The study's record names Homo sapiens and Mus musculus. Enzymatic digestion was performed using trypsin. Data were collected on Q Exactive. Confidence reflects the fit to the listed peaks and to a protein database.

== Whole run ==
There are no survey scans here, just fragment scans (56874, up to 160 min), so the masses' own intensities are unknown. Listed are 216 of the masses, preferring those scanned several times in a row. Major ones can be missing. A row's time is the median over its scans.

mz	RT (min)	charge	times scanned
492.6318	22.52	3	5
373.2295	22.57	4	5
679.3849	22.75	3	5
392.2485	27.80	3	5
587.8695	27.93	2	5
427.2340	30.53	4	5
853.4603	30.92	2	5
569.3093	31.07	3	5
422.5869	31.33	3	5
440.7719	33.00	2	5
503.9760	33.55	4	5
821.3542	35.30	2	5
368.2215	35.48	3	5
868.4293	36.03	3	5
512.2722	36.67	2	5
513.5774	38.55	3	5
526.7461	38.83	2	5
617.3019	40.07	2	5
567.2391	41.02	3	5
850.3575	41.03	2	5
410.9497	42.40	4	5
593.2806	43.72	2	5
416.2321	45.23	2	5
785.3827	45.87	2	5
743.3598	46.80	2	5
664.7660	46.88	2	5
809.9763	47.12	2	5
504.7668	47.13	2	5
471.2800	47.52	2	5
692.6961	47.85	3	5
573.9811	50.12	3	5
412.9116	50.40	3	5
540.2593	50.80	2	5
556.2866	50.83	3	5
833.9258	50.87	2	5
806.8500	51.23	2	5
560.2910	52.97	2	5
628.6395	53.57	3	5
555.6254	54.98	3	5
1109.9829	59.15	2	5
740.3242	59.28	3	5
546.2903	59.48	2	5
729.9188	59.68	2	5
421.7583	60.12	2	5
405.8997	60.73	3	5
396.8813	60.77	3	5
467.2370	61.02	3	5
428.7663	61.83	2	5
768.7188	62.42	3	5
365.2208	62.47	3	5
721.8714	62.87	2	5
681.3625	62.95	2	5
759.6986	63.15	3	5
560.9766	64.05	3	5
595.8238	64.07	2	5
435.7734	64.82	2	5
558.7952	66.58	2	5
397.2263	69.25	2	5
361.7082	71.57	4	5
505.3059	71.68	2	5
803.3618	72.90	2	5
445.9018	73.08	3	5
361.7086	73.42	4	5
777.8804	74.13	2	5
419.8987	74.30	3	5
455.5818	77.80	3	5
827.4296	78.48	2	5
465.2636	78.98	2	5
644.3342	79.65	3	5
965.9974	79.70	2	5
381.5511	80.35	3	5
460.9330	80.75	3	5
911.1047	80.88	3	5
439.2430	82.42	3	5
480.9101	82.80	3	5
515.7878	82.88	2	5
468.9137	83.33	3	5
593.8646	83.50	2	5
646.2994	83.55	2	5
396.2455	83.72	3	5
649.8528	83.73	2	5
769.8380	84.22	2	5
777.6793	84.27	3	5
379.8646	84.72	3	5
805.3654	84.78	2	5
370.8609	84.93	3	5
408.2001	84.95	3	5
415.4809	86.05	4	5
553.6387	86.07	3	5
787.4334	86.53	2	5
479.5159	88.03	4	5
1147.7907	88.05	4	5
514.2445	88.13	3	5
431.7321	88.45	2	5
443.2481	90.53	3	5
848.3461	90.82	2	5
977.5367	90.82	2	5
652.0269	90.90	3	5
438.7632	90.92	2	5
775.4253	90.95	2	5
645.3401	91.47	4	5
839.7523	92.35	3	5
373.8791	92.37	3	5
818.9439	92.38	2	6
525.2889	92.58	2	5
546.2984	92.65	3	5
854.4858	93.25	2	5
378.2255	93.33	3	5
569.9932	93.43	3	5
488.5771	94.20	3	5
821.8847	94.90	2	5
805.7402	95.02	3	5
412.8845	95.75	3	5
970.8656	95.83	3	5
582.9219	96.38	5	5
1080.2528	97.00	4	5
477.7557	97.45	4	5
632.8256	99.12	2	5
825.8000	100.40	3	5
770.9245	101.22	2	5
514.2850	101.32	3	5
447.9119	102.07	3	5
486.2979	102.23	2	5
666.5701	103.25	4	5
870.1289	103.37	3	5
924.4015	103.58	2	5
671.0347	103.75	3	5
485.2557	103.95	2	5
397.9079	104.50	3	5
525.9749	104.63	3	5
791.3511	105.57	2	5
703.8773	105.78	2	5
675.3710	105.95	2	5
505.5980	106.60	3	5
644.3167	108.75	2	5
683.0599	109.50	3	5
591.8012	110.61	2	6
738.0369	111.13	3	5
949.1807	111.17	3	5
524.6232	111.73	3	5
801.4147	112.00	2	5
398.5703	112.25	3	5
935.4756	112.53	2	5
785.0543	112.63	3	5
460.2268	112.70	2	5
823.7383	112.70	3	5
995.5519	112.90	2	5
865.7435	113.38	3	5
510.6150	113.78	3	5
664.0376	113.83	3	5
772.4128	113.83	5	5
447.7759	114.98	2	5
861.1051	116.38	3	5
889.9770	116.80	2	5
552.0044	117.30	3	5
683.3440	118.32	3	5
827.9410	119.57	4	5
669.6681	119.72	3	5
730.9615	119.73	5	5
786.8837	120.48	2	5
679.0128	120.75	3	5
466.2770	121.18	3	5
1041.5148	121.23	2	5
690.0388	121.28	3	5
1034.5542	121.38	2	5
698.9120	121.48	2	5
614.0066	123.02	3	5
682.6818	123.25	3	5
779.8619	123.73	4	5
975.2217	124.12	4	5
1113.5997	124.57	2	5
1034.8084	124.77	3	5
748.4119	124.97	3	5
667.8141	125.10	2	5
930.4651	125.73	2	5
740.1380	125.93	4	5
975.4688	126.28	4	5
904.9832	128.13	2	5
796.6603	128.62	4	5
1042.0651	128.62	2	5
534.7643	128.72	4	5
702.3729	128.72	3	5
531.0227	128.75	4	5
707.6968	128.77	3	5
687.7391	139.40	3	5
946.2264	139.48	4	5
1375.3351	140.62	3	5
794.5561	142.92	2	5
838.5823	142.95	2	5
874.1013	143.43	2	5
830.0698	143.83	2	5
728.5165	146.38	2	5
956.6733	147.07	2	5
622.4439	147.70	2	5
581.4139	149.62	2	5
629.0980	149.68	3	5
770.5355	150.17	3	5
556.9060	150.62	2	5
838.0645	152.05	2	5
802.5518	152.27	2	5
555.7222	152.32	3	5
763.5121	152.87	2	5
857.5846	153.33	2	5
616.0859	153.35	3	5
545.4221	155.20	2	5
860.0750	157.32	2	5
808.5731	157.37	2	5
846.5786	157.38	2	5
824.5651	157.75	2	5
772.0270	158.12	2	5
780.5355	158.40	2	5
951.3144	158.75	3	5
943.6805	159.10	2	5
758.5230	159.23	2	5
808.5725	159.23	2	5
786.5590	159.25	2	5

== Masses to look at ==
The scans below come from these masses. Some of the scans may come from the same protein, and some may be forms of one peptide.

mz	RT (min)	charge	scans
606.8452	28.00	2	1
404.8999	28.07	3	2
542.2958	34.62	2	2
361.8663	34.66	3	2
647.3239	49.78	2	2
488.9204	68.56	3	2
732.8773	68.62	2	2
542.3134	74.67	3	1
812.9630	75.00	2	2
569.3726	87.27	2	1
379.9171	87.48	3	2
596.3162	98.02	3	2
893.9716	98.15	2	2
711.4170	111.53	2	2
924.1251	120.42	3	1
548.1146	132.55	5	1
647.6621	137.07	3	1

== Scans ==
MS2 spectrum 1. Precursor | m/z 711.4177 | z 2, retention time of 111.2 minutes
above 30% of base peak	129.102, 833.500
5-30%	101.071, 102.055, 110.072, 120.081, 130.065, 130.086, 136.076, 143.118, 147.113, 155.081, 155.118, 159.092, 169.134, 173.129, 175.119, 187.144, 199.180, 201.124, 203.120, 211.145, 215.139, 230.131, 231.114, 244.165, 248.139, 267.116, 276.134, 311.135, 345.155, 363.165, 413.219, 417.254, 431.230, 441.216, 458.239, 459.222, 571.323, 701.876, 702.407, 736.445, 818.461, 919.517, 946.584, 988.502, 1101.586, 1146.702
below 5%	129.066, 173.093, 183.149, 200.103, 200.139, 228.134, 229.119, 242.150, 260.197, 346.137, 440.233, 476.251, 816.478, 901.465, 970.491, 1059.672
Ranking:
  QFSILPPHILTR, secure
From: Activating signal cointegrator 1 complex subunit 3 (ASCC3, Q8N3C0)
Matched peaks: 175.119 [y1] | 736.445 [y6] | 833.500 [y7] | 417.254 [y7^2+] | 946.584 [y8] | 1059.672 [y9] | 1146.702 [y10] | 276.134 [b2] | 363.165 [b3] | 476.251 [b4] | 816.478 [y7-NH3] | 345.155 [b3-H2O] | 346.137 [b3-NH3] | 458.239 [b4-H2O] | 459.222 [b4-NH3] | 571.323 [b5-H2O] | 101.071 [a1] | 248.139 [a2] | 702.407 [parent-H2O^2+] | 173.129 [internal-SI-CO] | 183.149 [internal-LP-CO] | 187.144 [internal-LT-CO] | 201.124 [internal-SI] | 211.145 [internal-LP] | 215.139 [internal-LT] | 110.072 [imm. H] | 120.081 [imm. F]

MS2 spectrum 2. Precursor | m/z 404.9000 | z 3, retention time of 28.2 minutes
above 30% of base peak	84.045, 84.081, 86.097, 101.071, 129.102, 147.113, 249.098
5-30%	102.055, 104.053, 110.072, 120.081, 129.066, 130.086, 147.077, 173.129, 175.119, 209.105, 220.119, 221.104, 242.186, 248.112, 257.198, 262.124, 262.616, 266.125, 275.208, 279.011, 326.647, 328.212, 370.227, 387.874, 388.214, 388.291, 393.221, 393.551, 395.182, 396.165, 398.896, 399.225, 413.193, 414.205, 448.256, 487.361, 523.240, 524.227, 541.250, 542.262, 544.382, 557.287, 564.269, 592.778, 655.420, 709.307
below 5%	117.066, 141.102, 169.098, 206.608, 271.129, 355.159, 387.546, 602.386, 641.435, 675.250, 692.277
Ranking:
  QHFQQGVIKK, secure
From: Activating signal cointegrator 1 complex subunit 3 (ASCC3, Q8N3C0)
Matched peaks: 147.113 [y1] | 275.208 [y2] | 388.291 [y3] | 487.361 [y4] | 544.382 [y5] | 266.125 [b2] | 413.193 [b3] | 541.250 [b4] | 271.129 [b4^2+] | 129.102 [y1-H2O] | 130.086 [y1-NH3] | 257.198 [y2-H2O] | 655.420 [y6-NH3] | 328.212 [y6-NH3^2+] | 248.112 [b2-H2O] | 249.098 [b2-NH3] | 395.182 [b3-H2O] | 396.165 [b3-NH3] | 523.240 [b4-H2O] | 524.227 [b4-NH3] | 262.124 [b4-H2O^2+] | 262.616 [b4-NH3^2+] | 326.647 [b5-NH3^2+] | 709.307 [b6-NH3] | 355.159 [b6-NH3^2+] | 101.071 [a1] | 398.896 [parent-H2O^3+] | 399.225 [parent-NH3^3+] | 242.186 [internal-IK] | 84.045 [imm. Q-NH3] | 84.081 [imm. K-NH3] | 86.097 [imm. L/I] | 110.072 [imm. H] | 120.081 [imm. F]

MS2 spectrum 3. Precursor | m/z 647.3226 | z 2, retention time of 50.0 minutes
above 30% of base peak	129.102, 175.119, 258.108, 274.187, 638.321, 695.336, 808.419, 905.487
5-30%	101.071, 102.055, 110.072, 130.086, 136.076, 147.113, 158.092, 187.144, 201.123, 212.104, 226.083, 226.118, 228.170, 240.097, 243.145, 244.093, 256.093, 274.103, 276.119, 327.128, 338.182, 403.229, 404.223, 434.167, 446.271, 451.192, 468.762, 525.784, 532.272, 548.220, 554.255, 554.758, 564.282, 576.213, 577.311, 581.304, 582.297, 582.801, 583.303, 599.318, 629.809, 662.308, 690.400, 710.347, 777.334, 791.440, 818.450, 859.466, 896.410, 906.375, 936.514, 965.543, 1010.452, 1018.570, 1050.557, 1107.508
Ranking:
  ENNKLYEEVR, secure
From: Activating signal cointegrator 1 complex subunit 3 (ASCC3, Q8N3C0)
Matched peaks: 175.119 [y1] | 274.187 [y2] | 403.229 [y3] | 532.272 [y4] | 695.336 [y5] | 808.419 [y6] | 936.514 [y7] | 468.762 [y7^2+] | 1050.557 [y8] | 525.784 [y8^2+] | 582.801 [y9^2+] | 244.093 [b2] | 599.318 [b5] | 158.092 [y1-NH3] | 226.083 [b2-H2O] | 581.304 [b5-H2O] | 102.055 [a1] | 638.321 [parent-H2O^2+] | 243.145 [internal-NK] | 136.076 [imm. Y] | 583.303 [y9^2+ 13C]

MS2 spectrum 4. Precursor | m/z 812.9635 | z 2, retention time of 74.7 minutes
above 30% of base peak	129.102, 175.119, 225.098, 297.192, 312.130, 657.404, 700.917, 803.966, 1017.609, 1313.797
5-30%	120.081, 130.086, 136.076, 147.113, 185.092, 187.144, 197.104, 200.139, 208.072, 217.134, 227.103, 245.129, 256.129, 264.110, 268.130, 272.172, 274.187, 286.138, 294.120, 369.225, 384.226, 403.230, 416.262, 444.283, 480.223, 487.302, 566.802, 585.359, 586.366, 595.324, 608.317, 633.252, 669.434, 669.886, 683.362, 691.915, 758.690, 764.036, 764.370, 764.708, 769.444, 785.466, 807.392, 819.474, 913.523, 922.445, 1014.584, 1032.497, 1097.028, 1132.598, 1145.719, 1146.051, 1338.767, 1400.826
Ranking:
  SHSPAKPVLIFVSSR, secure
From: Activating signal cointegrator 1 complex subunit 3 (ASCC3, Q8N3C0)
Matched peaks: 175.119 [y1] | 595.324 [y5] | 1017.609 [y9] | 1145.719 [y10] | 1313.797 [y12] | 657.404 [y12^2+] | 1400.826 [y13] | 700.917 [y13^2+] | 769.444 [y14^2+] | 225.098 [b2] | 312.130 [b3] | 480.223 [b5] | 608.317 [b6] | 245.129 [y2-NH3] | 691.915 [y13-H2O^2+] | 294.120 [b3-H2O] | 197.104 [a2] | 803.966 [parent-H2O^2+] | 185.092 [internal-SP] | 200.139 [internal-AK] | 256.129 [internal-SPA] | 297.192 [internal-PAK] | 384.226 [internal-SPAK] | 669.434 [internal-PVLIFV] | 120.081 [imm. F]

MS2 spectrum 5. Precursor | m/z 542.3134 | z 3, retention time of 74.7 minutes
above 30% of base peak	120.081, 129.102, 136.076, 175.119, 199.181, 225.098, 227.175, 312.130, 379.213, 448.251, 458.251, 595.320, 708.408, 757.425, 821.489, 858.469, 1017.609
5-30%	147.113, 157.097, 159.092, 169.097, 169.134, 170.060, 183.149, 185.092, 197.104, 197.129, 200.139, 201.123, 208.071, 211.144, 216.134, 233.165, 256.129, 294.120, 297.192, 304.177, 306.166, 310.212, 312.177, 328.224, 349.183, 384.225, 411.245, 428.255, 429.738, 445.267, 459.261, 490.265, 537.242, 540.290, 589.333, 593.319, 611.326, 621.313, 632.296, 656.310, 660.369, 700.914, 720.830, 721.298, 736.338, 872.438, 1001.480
The same neutral mass as scan 4, in a different charge state and at about the same time. Recurring here: scan 4's b2, b3, y1, y5, y9 and y13^2+.
Ranking:
  SHSPAKPVLIFVSSR, secure
From: Activating signal cointegrator 1 complex subunit 3 (ASCC3, Q8N3C0)
Matched peaks: 175.119 [y1] | 349.183 [y3] | 448.251 [y4] | 595.320 [y5] | 708.408 [y6] | 821.489 [y7] | 411.245 [y7^2+] | 1017.609 [y9] | 700.914 [y13^2+] | 225.098 [b2] | 312.130 [b3] | 459.261 [b9^2+] | 294.120 [b3-H2O] | 197.104 [a2] | 256.129 [internal-SPA] | 297.192 [internal-PAK] | 310.212 [internal-PVL] | 384.225 [internal-SPAK] | 120.081 [imm. F]

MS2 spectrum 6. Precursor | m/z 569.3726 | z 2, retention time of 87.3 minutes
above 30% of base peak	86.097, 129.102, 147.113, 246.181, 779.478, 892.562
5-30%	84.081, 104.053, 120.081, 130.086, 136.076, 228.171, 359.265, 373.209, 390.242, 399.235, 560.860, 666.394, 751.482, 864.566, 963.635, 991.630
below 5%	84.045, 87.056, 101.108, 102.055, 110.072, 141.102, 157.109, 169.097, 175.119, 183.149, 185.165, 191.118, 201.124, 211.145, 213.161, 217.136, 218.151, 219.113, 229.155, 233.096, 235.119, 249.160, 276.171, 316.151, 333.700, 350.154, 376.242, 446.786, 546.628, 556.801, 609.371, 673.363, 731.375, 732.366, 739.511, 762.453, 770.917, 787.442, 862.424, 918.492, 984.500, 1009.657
Ranking:
  RLEPLGIIVK, secure
From: Activating signal cointegrator 1 complex subunit 3 (ASCC3, Q8N3C0)
Matched peaks: 147.113 [y1] | 246.181 [y2] | 359.265 [y3] | 739.511 [y7] | 399.235 [b3] | 609.371 [b5] | 666.394 [b6] | 333.700 [b6^2+] | 779.478 [b7] | 390.242 [b7^2+] | 892.562 [b8] | 446.786 [b8^2+] | 991.630 [b9] | 129.102 [y1-H2O] | 130.086 [y1-NH3] | 228.171 [y2-H2O] | 229.155 [y2-NH3] | 762.453 [b7-NH3] | 751.482 [a7] | 864.566 [a8] | 963.635 [a9] | 560.860 [parent-NH3^2+] | 183.149 [internal-PL-CO] | 185.165 [internal-IV-CO] | 211.145 [internal-PL] | 213.161 [internal-IV] | 84.045 [imm. E-H2O] | 84.081 [imm. K-NH3] | 86.097 [imm. L/I] | 101.108 [imm. K] | 102.055 [imm. E]

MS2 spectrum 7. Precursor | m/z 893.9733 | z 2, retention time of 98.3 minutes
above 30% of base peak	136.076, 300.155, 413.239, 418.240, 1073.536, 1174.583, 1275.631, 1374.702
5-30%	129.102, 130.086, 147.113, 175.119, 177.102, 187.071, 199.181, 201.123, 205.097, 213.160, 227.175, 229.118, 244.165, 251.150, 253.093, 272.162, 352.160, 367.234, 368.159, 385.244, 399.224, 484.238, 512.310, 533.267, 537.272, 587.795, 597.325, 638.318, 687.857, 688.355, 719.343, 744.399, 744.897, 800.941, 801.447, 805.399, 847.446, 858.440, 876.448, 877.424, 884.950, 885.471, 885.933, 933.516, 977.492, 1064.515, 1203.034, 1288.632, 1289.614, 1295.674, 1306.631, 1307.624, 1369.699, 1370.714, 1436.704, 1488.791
Ranking:
  ADLIVTTPEKWDGVSR, secure
From: Activating signal cointegrator 1 complex subunit 3 (ASCC3, Q8N3C0)
Matched peaks: 175.119 [y1] | 418.240 [y4] | 533.267 [y5] | 719.343 [y6] | 847.446 [y7] | 1073.536 [y9] | 537.272 [y9^2+] | 1174.583 [y10] | 587.795 [y10^2+] | 1275.631 [y11] | 638.318 [y11^2+] | 1374.702 [y12] | 687.857 [y12^2+] | 744.399 [y13^2+] | 800.941 [y14^2+] | 187.071 [b2] | 300.155 [b3] | 413.239 [b4] | 512.310 [b5] | 1369.699 [b12] | 272.162 [a3] | 385.244 [a4] | 199.181 [internal-LI-CO] | 201.123 [internal-VT] | 213.160 [internal-IV] | 227.175 [internal-LI] | 229.118 [internal-DL] | 399.224 [internal-VTTP] | 688.355 [y12^2+ 13C] | 744.897 [y13^2+ 13C] | 801.447 [y14^2+ 13C]

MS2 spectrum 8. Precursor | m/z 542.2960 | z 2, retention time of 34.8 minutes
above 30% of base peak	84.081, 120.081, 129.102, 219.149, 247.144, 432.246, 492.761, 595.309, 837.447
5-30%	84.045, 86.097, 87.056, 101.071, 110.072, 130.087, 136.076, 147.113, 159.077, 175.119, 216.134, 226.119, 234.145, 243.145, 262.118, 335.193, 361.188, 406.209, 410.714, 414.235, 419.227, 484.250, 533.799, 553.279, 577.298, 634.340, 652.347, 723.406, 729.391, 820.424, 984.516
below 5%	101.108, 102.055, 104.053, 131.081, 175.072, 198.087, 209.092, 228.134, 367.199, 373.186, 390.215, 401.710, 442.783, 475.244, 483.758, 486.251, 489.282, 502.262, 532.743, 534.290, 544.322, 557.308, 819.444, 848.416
Ranking:
  VFNKYPTSK, secure
From: Activating signal cointegrator 1 complex subunit 3 (ASCC3, Q8N3C0)
Matched peaks: 147.113 [y1] | 234.145 [y2] | 335.193 [y3] | 432.246 [y4] | 595.309 [y5] | 723.406 [y6] | 837.447 [y7] | 419.227 [y7^2+] | 984.516 [y8] | 492.761 [y8^2+] | 247.144 [b2] | 361.188 [b3] | 489.282 [b4] | 652.347 [b5] | 129.102 [y1-H2O] | 130.087 [y1-NH3] | 216.134 [y2-H2O] | 414.235 [y4-H2O] | 577.298 [y5-H2O] | 819.444 [y7-H2O] | 820.424 [y7-NH3] | 410.714 [y7-NH3^2+] | 483.758 [y8-H2O^2+] | 484.250 [y8-NH3^2+] | 634.340 [b5-H2O] | 219.149 [a2] | 243.145 [internal-NK] | 262.118 [internal-FN] | 390.215 [internal-FNK] | 406.209 [internal-NKY] | 553.279 [internal-FNKY] | 84.081 [imm. K-NH3] | 87.056 [imm. N] | 101.108 [imm. K] | 120.081 [imm. F] | 136.076 [imm. Y]

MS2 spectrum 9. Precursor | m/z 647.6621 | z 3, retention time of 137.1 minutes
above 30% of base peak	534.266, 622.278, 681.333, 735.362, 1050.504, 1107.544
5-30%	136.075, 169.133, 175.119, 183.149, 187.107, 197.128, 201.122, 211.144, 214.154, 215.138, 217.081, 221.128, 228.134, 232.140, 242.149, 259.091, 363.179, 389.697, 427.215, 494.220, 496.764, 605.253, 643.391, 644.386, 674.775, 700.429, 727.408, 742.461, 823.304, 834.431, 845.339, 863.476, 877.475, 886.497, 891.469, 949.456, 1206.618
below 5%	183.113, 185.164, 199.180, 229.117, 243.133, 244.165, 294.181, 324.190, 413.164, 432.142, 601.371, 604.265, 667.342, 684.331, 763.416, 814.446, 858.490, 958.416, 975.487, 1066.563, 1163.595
Ranking:
  RYVDFPITDVLQMMGR, secure
From: Activating signal cointegrator 1 complex subunit 3 (ASCC3, Q8N3C0)
Matched peaks: 175.119 [y1] | 232.140 [y2] | 363.179 [y3] | 494.220 [y4] | 622.278 [y5] | 735.362 [y6] | 834.431 [y7] | 949.456 [y8] | 1050.504 [y9] | 1163.595 [y10] | 534.266 [b4] | 681.333 [b5] | 389.697 [b6^2+] | 891.469 [b7] | 496.764 [b8^2+] | 1107.544 [b9] | 1206.618 [b10] | 605.253 [y5-NH3] | 975.487 [b8-NH3] | 863.476 [a7] | 183.149 [internal-PI-CO] | 197.128 [internal-IT-H2O] | 211.144 [internal-PI] | 214.154 [internal-LQ-CO] | 215.138 [internal-IT] | 217.081 [internal-TD] | 242.149 [internal-LQ] | 427.215 [internal-PITD] | 136.075 [imm. Y]

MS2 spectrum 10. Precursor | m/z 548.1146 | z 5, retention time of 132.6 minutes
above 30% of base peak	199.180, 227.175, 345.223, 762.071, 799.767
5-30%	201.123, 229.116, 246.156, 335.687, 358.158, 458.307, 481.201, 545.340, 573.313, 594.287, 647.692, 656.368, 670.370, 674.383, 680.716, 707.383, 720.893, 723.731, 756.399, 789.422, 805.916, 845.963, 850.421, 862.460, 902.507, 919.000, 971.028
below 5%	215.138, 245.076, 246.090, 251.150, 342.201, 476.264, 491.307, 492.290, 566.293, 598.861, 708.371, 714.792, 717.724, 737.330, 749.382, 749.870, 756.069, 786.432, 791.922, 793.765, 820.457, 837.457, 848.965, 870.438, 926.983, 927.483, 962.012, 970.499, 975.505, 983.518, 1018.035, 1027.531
Ranking:
  LLILDEVHLLHEDRGPVLESIVAR, secure
From: Activating signal cointegrator 1 complex subunit 3 (ASCC3, Q8N3C0)
Matched peaks: 246.156 [y2] | 345.223 [y3] | 458.307 [y4] | 545.340 [y5] | 674.383 [y6] | 492.290 [y9^2+] | 598.861 [y11^2+] | 656.368 [y12^2+] | 720.893 [y13^2+] | 789.422 [y14^2+] | 845.963 [y15^2+] | 902.507 [y16^2+] | 971.028 [y17^2+] | 647.692 [y17^3+] | 680.716 [y18^3+] | 723.731 [y19^3+] | 762.071 [y20^3+] | 799.767 [y21^3+] | 837.457 [y22^3+] | 227.175 [b2] | 848.965 [b14^2+] | 199.180 [a2] | 201.123 [internal-SI] | 229.116 [internal-LD] | 245.076 [internal-DE] | 251.150 [internal-HL] | 342.201 [internal-ILD] | 358.158 [internal-LDE] | 481.201 [internal-DEVH]

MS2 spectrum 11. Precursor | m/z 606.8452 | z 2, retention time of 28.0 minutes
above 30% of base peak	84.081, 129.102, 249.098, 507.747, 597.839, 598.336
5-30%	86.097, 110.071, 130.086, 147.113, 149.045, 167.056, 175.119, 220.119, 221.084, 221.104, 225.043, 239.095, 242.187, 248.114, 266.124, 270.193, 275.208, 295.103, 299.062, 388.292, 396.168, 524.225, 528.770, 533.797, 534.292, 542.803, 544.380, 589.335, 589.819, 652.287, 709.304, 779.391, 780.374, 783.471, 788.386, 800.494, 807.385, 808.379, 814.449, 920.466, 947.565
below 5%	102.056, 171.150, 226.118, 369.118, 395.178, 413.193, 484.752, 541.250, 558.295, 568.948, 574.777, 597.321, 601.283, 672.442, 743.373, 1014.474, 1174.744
The same neutral mass as scan 2, in a different charge state and at about the same time. Recurring here: that scan's b2, b3, b4, y1, y2, y3 and y5.
Ranking:
  QHFQQGVIKK, secure
From: Activating signal cointegrator 1 complex subunit 3 (ASCC3, Q8N3C0)
Matched peaks: 147.113 [y1] | 275.208 [y2] | 388.292 [y3] | 544.380 [y5] | 672.442 [y6] | 800.494 [y7] | 947.565 [y8] | 266.124 [b2] | 413.193 [b3] | 541.250 [b4] | 533.797 [b9^2+] | 129.102 [y1-H2O] | 130.086 [y1-NH3] | 783.471 [y7-NH3] | 248.114 [b2-H2O] | 249.098 [b2-NH3] | 395.178 [b3-H2O] | 396.168 [b3-NH3] | 524.225 [b4-NH3] | 652.287 [b5-NH3] | 709.304 [b6-NH3] | 807.385 [b7-H2O] | 808.379 [b7-NH3] | 920.466 [b8-H2O] | 597.839 [parent-H2O^2+] | 598.336 [parent-NH3^2+] | 242.187 [internal-IK] | 84.081 [imm. K-NH3] | 86.097 [imm. L/I] | 110.071 [imm. H]

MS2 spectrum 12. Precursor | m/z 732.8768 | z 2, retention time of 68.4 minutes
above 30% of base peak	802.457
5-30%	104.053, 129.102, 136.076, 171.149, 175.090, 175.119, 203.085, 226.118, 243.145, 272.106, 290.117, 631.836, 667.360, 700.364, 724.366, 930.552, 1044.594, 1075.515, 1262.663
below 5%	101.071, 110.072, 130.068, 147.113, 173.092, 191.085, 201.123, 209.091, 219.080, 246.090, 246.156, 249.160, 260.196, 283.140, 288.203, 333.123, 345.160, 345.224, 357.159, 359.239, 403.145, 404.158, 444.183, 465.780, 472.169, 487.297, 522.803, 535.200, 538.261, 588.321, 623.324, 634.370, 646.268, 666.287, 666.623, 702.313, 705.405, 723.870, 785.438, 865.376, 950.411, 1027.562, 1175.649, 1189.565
Ranking:
  MASMNKPAFQAIR, secure
From: Activating signal cointegrator 1 complex subunit 3 (ASCC3, Q8N3C0)
Matched peaks: 175.119 [y1] | 288.203 [y2] | 359.239 [y3] | 487.297 [y4] | 634.370 [y5] | 705.405 [y6] | 802.457 [y7] | 930.552 [y8] | 465.780 [y8^2+] | 1044.594 [y9] | 522.803 [y9^2+] | 588.321 [y10^2+] | 1262.663 [y11] | 631.836 [y11^2+] | 667.360 [y12^2+] | 203.085 [b2] | 290.117 [b3] | 535.200 [b5] | 1027.562 [y9-NH3] | 623.324 [y11-NH3^2+] | 272.106 [b3-H2O] | 403.145 [b4-H2O] | 646.268 [b6-NH3] | 175.090 [a2] | 723.870 [parent-H2O^2+] | 724.366 [parent-NH3^2+] | 191.085 [internal-SM-CO] | 219.080 [internal-SM] | 243.145 [internal-NK] | 246.090 [internal-MN] | 333.123 [internal-SMN] | 404.158 [internal-ASMN] | 101.071 [imm. Q] | 104.053 [imm. M]

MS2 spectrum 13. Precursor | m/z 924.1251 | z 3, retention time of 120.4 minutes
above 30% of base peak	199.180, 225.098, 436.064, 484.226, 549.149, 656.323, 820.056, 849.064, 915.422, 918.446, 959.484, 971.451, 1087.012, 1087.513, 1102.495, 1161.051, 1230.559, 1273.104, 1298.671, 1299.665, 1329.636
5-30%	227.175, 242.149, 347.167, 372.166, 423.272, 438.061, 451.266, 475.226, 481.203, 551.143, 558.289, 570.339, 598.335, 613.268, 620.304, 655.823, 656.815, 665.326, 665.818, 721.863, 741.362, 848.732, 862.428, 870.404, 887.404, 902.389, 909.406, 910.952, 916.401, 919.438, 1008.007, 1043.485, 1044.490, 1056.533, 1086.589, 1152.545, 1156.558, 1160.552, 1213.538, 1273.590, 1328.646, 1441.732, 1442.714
Ranking:
  IISHFSQDDLTALVQMTEKEHGDR, secure
From: Activating signal cointegrator 1 complex subunit 3 (ASCC3, Q8N3C0)
Matched peaks: 347.167 [y3] | 484.226 [y4] | 613.268 [y5] | 741.362 [y6] | 870.404 [y7] | 971.451 [y8] | 1102.495 [y9] | 1230.559 [y10] | 1329.636 [y11] | 665.326 [y11^2+] | 1442.714 [y12] | 721.863 [y12^2+] | 1087.012 [y19^2+] | 1160.552 [y20^2+] | 848.732 [y22^3+] | 227.175 [b2] | 451.266 [b4] | 598.335 [b5] | 1043.485 [b9] | 1156.558 [b10] | 1328.646 [b12] | 1441.732 [b13] | 1213.538 [y10-NH3] | 620.304 [b11-H2O^2+] | 655.823 [b12-H2O^2+] | 656.323 [b12-NH3^2+] | 199.180 [a2] | 423.272 [a4] | 570.339 [a5] | 918.446 [parent-NH3^3+] | 372.166 [internal-SHF] | 1044.490 [b9 13C]

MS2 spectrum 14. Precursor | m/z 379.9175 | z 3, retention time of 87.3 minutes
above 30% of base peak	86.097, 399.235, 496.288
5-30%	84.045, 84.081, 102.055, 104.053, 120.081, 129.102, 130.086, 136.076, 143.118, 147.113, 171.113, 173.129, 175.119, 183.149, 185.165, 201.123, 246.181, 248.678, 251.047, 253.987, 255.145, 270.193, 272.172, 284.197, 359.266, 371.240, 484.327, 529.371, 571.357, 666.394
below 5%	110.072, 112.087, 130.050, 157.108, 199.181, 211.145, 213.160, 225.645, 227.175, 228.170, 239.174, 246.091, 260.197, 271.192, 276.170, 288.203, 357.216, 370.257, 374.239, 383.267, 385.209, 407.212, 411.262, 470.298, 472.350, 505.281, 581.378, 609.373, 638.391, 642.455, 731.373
The same neutral mass as scan 6, in a different charge state and at about the same time. The peaks in common include scan 6's b3, b5, b6, y1, y2 and y3.
Ranking:
  RLEPLGIIVK, secure
From: Activating signal cointegrator 1 complex subunit 3 (ASCC3, Q8N3C0)
Matched peaks: 147.113 [y1] | 246.181 [y2] | 359.266 [y3] | 472.350 [y4] | 529.371 [y5] | 642.455 [y6] | 370.257 [y7^2+] | 270.193 [b2] | 399.235 [b3] | 496.288 [b4] | 609.373 [b5] | 666.394 [b6] | 129.102 [y1-H2O] | 130.086 [y1-NH3] | 228.170 [y2-H2O] | 371.240 [a3] | 581.378 [a5] | 374.239 [parent-NH3^3+] | 143.118 [internal-LG-CO] | 171.113 [internal-LG] | 183.149 [internal-PL-CO] | 185.165 [internal-IV-CO] | 199.181 [internal-II-CO] | 211.145 [internal-PL] | 213.160 [internal-IV] | 227.175 [internal-II] | 284.197 [internal-LGI] | 383.267 [internal-GIIV] | 84.045 [imm. E-H2O] | 84.081 [imm. K-NH3] | 86.097 [imm. L/I] | 102.055 [imm. E] | 112.087 [imm. R-NH3]
Likely co-fragmented peptide: LKDIVSLVPR, charge 3, m/z 380.58; its peaks: 175.119 [y1] | 272.172 [y2] | 357.216 [b3] | 470.298 [b4] | 484.327 [y4] | 571.357 [y5]

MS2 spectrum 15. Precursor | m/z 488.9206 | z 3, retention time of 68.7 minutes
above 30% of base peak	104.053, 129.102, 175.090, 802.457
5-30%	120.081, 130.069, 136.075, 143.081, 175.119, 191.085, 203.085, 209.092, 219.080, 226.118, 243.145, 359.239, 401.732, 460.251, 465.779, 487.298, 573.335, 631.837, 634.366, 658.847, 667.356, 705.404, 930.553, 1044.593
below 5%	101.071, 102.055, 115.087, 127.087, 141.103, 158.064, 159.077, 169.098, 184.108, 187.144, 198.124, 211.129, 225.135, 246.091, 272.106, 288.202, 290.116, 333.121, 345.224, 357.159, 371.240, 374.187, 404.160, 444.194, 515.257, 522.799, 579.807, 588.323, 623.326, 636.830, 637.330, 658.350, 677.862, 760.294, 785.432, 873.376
The same neutral mass as scan 12, at another charge and at about the same time. Recurring here: scan 12's y7, y8, y8^2+, y9, y9^2+, y10^2+, y11^2+ and y12^2+.
Ranking:
  MASMNKPAFQAIR, secure
From: Activating signal cointegrator 1 complex subunit 3 (ASCC3, Q8N3C0)
Matched peaks: 175.119 [y1] | 288.202 [y2] | 359.239 [y3] | 487.298 [y4] | 634.366 [y5] | 705.404 [y6] | 802.457 [y7] | 401.732 [y7^2+] | 930.553 [y8] | 465.779 [y8^2+] | 1044.593 [y9] | 522.799 [y9^2+] | 588.323 [y10^2+] | 631.837 [y11^2+] | 667.356 [y12^2+] | 203.085 [b2] | 290.116 [b3] | 785.432 [y7-NH3] | 579.807 [y10-NH3^2+] | 623.326 [y11-NH3^2+] | 658.350 [y12-H2O^2+] | 658.847 [y12-NH3^2+] | 272.106 [b3-H2O] | 175.090 [a2] | 141.103 [internal-PA-CO] | 159.077 [internal-AS] | 169.098 [internal-PA] | 191.085 [internal-SM-CO] | 219.080 [internal-SM] | 243.145 [internal-NK] | 246.091 [internal-MN] | 333.121 [internal-SMN] | 374.187 [internal-MNK] | 404.160 [internal-ASMN] | 460.251 [internal-FQAI] | 515.257 [internal-PAFQA] | 101.071 [imm. Q] | 104.053 [imm. M] | 120.081 [imm. F]

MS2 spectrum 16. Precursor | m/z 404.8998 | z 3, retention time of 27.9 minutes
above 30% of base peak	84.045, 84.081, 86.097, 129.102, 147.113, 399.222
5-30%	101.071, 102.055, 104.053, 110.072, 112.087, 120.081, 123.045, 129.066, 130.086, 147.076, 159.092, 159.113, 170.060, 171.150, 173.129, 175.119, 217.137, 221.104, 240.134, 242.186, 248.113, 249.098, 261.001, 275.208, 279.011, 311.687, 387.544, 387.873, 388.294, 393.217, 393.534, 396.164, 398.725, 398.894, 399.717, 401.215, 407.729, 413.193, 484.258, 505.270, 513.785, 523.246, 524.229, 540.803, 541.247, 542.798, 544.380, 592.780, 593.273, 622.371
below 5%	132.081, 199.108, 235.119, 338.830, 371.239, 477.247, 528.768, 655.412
The same precursor as scan 2 and at about the same time. The peaks in common include scan 2's b3, b4, y1, y2, y3 and y5.
Ranking:
  QHFQQGVIKK, secure
From: Activating signal cointegrator 1 complex subunit 3 (ASCC3, Q8N3C0)
Matched peaks: 147.113 [y1] | 275.208 [y2] | 388.294 [y3] | 544.380 [y5] | 413.193 [b3] | 541.247 [b4] | 129.102 [y1-H2O] | 130.086 [y1-NH3] | 655.412 [y6-NH3] | 248.113 [b2-H2O] | 249.098 [b2-NH3] | 396.164 [b3-NH3] | 523.246 [b4-H2O] | 524.229 [b4-NH3] | 101.071 [a1] | 398.894 [parent-H2O^3+] | 399.222 [parent-NH3^3+] | 84.045 [imm. Q-NH3] | 84.081 [imm. K-NH3] | 86.097 [imm. L/I] | 110.072 [imm. H] | 120.081 [imm. F]

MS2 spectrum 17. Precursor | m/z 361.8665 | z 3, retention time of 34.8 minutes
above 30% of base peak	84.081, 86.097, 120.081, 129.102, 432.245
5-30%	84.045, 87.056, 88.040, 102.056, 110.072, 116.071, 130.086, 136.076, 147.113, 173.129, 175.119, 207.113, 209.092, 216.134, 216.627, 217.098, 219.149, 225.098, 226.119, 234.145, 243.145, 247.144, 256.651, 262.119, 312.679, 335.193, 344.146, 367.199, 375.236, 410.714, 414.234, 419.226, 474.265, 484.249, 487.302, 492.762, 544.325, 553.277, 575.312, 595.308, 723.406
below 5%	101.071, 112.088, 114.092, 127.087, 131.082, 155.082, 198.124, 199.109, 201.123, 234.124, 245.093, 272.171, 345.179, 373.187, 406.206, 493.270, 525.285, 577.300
The same neutral mass as scan 8, in a different charge state and at about the same time. The peaks in common include scan 8's y1, y2, y3, y4, y5, y6, y7^2+ and y8^2+.
Ranking:
  VFNKYPTSK, secure
From: Activating signal cointegrator 1 complex subunit 3 (ASCC3, Q8N3C0)
Matched peaks: 147.113 [y1] | 234.145 [y2] | 335.193 [y3] | 432.245 [y4] | 216.627 [y4^2+] | 595.308 [y5] | 723.406 [y6] | 419.226 [y7^2+] | 492.762 [y8^2+] | 247.144 [b2] | 129.102 [y1-H2O] | 130.086 [y1-NH3] | 216.134 [y2-H2O] | 414.234 [y4-H2O] | 577.300 [y5-H2O] | 410.714 [y7-NH3^2+] | 484.249 [y8-NH3^2+] | 219.149 [a2] | 199.109 [internal-PT] | 234.124 [internal-FN-CO] | 243.145 [internal-NK] | 262.119 [internal-FN] | 406.206 [internal-NKY] | 553.277 [internal-FNKY] | 84.081 [imm. K-NH3] | 87.056 [imm. N] | 120.081 [imm. F] | 136.076 [imm. Y]

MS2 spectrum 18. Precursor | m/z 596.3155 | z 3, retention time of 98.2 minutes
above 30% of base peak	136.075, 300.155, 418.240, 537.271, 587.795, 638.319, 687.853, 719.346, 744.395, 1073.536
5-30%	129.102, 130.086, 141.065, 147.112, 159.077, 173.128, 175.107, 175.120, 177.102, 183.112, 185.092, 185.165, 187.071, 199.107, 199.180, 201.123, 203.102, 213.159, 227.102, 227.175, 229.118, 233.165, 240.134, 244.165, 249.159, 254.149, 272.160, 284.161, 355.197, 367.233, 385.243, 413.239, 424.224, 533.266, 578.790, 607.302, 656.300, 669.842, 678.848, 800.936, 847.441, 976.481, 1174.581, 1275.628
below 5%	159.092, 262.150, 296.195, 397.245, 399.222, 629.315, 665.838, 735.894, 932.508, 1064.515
The same neutral mass as scan 7, in a different charge state and at about the same time. Recurring here: that scan's y9^2+, y10, y10^2+, y11, y11^2+, y12^2+, y13^2+ and y14^2+.
Ranking:
  ADLIVTTPEKWDGVSR, secure
From: Activating signal cointegrator 1 complex subunit 3 (ASCC3, Q8N3C0)
Matched peaks: 175.120 [y1] | 262.150 [y2] | 418.240 [y4] | 533.266 [y5] | 719.346 [y6] | 847.441 [y7] | 424.224 [y7^2+] | 976.481 [y8] | 1073.536 [y9] | 537.271 [y9^2+] | 1174.581 [y10] | 587.795 [y10^2+] | 1275.628 [y11] | 638.319 [y11^2+] | 687.853 [y12^2+] | 744.395 [y13^2+] | 800.936 [y14^2+] | 187.071 [b2] | 300.155 [b3] | 413.239 [b4] | 578.790 [y10-H2O^2+] | 629.315 [y11-H2O^2+] | 678.848 [y12-H2O^2+] | 159.077 [a2] | 272.160 [a3] | 385.243 [a4] | 173.128 [internal-VT-CO] | 175.107 [internal-TT-CO] | 183.112 [internal-VT-H2O] | 185.092 [internal-TT-H2O] | 185.165 [internal-IV-CO] | 199.107 [internal-TP] | 199.180 [internal-LI-CO] | 201.123 [internal-VT] | 203.102 [internal-TT] | 213.159 [internal-IV] | 227.102 [internal-PE] | 227.175 [internal-LI] | 229.118 [internal-DL] | 355.197 [internal-PEK] | 399.222 [internal-VTTP] | 656.300 [internal-PEKWD] | 159.092 [imm. W]

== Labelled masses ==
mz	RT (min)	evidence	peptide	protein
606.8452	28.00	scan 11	QHFQQGVIKK	ASCC3
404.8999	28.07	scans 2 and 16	QHFQQGVIKK	ASCC3
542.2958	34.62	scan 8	VFNKYPTSK	ASCC3
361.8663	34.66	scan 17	VFNKYPTSK	ASCC3
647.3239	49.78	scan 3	ENNKLYEEVR	ASCC3
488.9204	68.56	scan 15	MASMNKPAFQAIR	ASCC3
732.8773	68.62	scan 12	MASMNKPAFQAIR	ASCC3
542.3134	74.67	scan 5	SHSPAKPVLIFVSSR	ASCC3
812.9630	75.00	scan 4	SHSPAKPVLIFVSSR	ASCC3
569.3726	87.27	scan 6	RLEPLGIIVK	ASCC3
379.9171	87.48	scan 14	RLEPLGIIVK	ASCC3
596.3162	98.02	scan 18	ADLIVTTPEKWDGVSR	ASCC3
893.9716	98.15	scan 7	ADLIVTTPEKWDGVSR	ASCC3
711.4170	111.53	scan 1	QFSILPPHILTR	ASCC3
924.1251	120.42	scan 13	IISHFSQDDLTALVQMTEKEHGDR	ASCC3
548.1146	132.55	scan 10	LLILDEVHLLHEDRGPVLESIVAR	ASCC3
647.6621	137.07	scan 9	RYVDFPITDVLQMMGR	ASCC3

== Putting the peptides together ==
- Scans 1, 2, 3, 4, 5, 6, 7, 8, 9, 10, 11, 12, 13, 14, 15, 16, 17 and 18: 11 peptides of Activating signal cointegrator 1 complex subunit 3 (ASCC3, Q8N3C0). These scans cover residues 137-160, 433-442, 519-528, 553-562, 607-630, 1129-1140, 1366-1374, 1421-1436, 1538-1565 and 1674-1689 of its 2202 residues.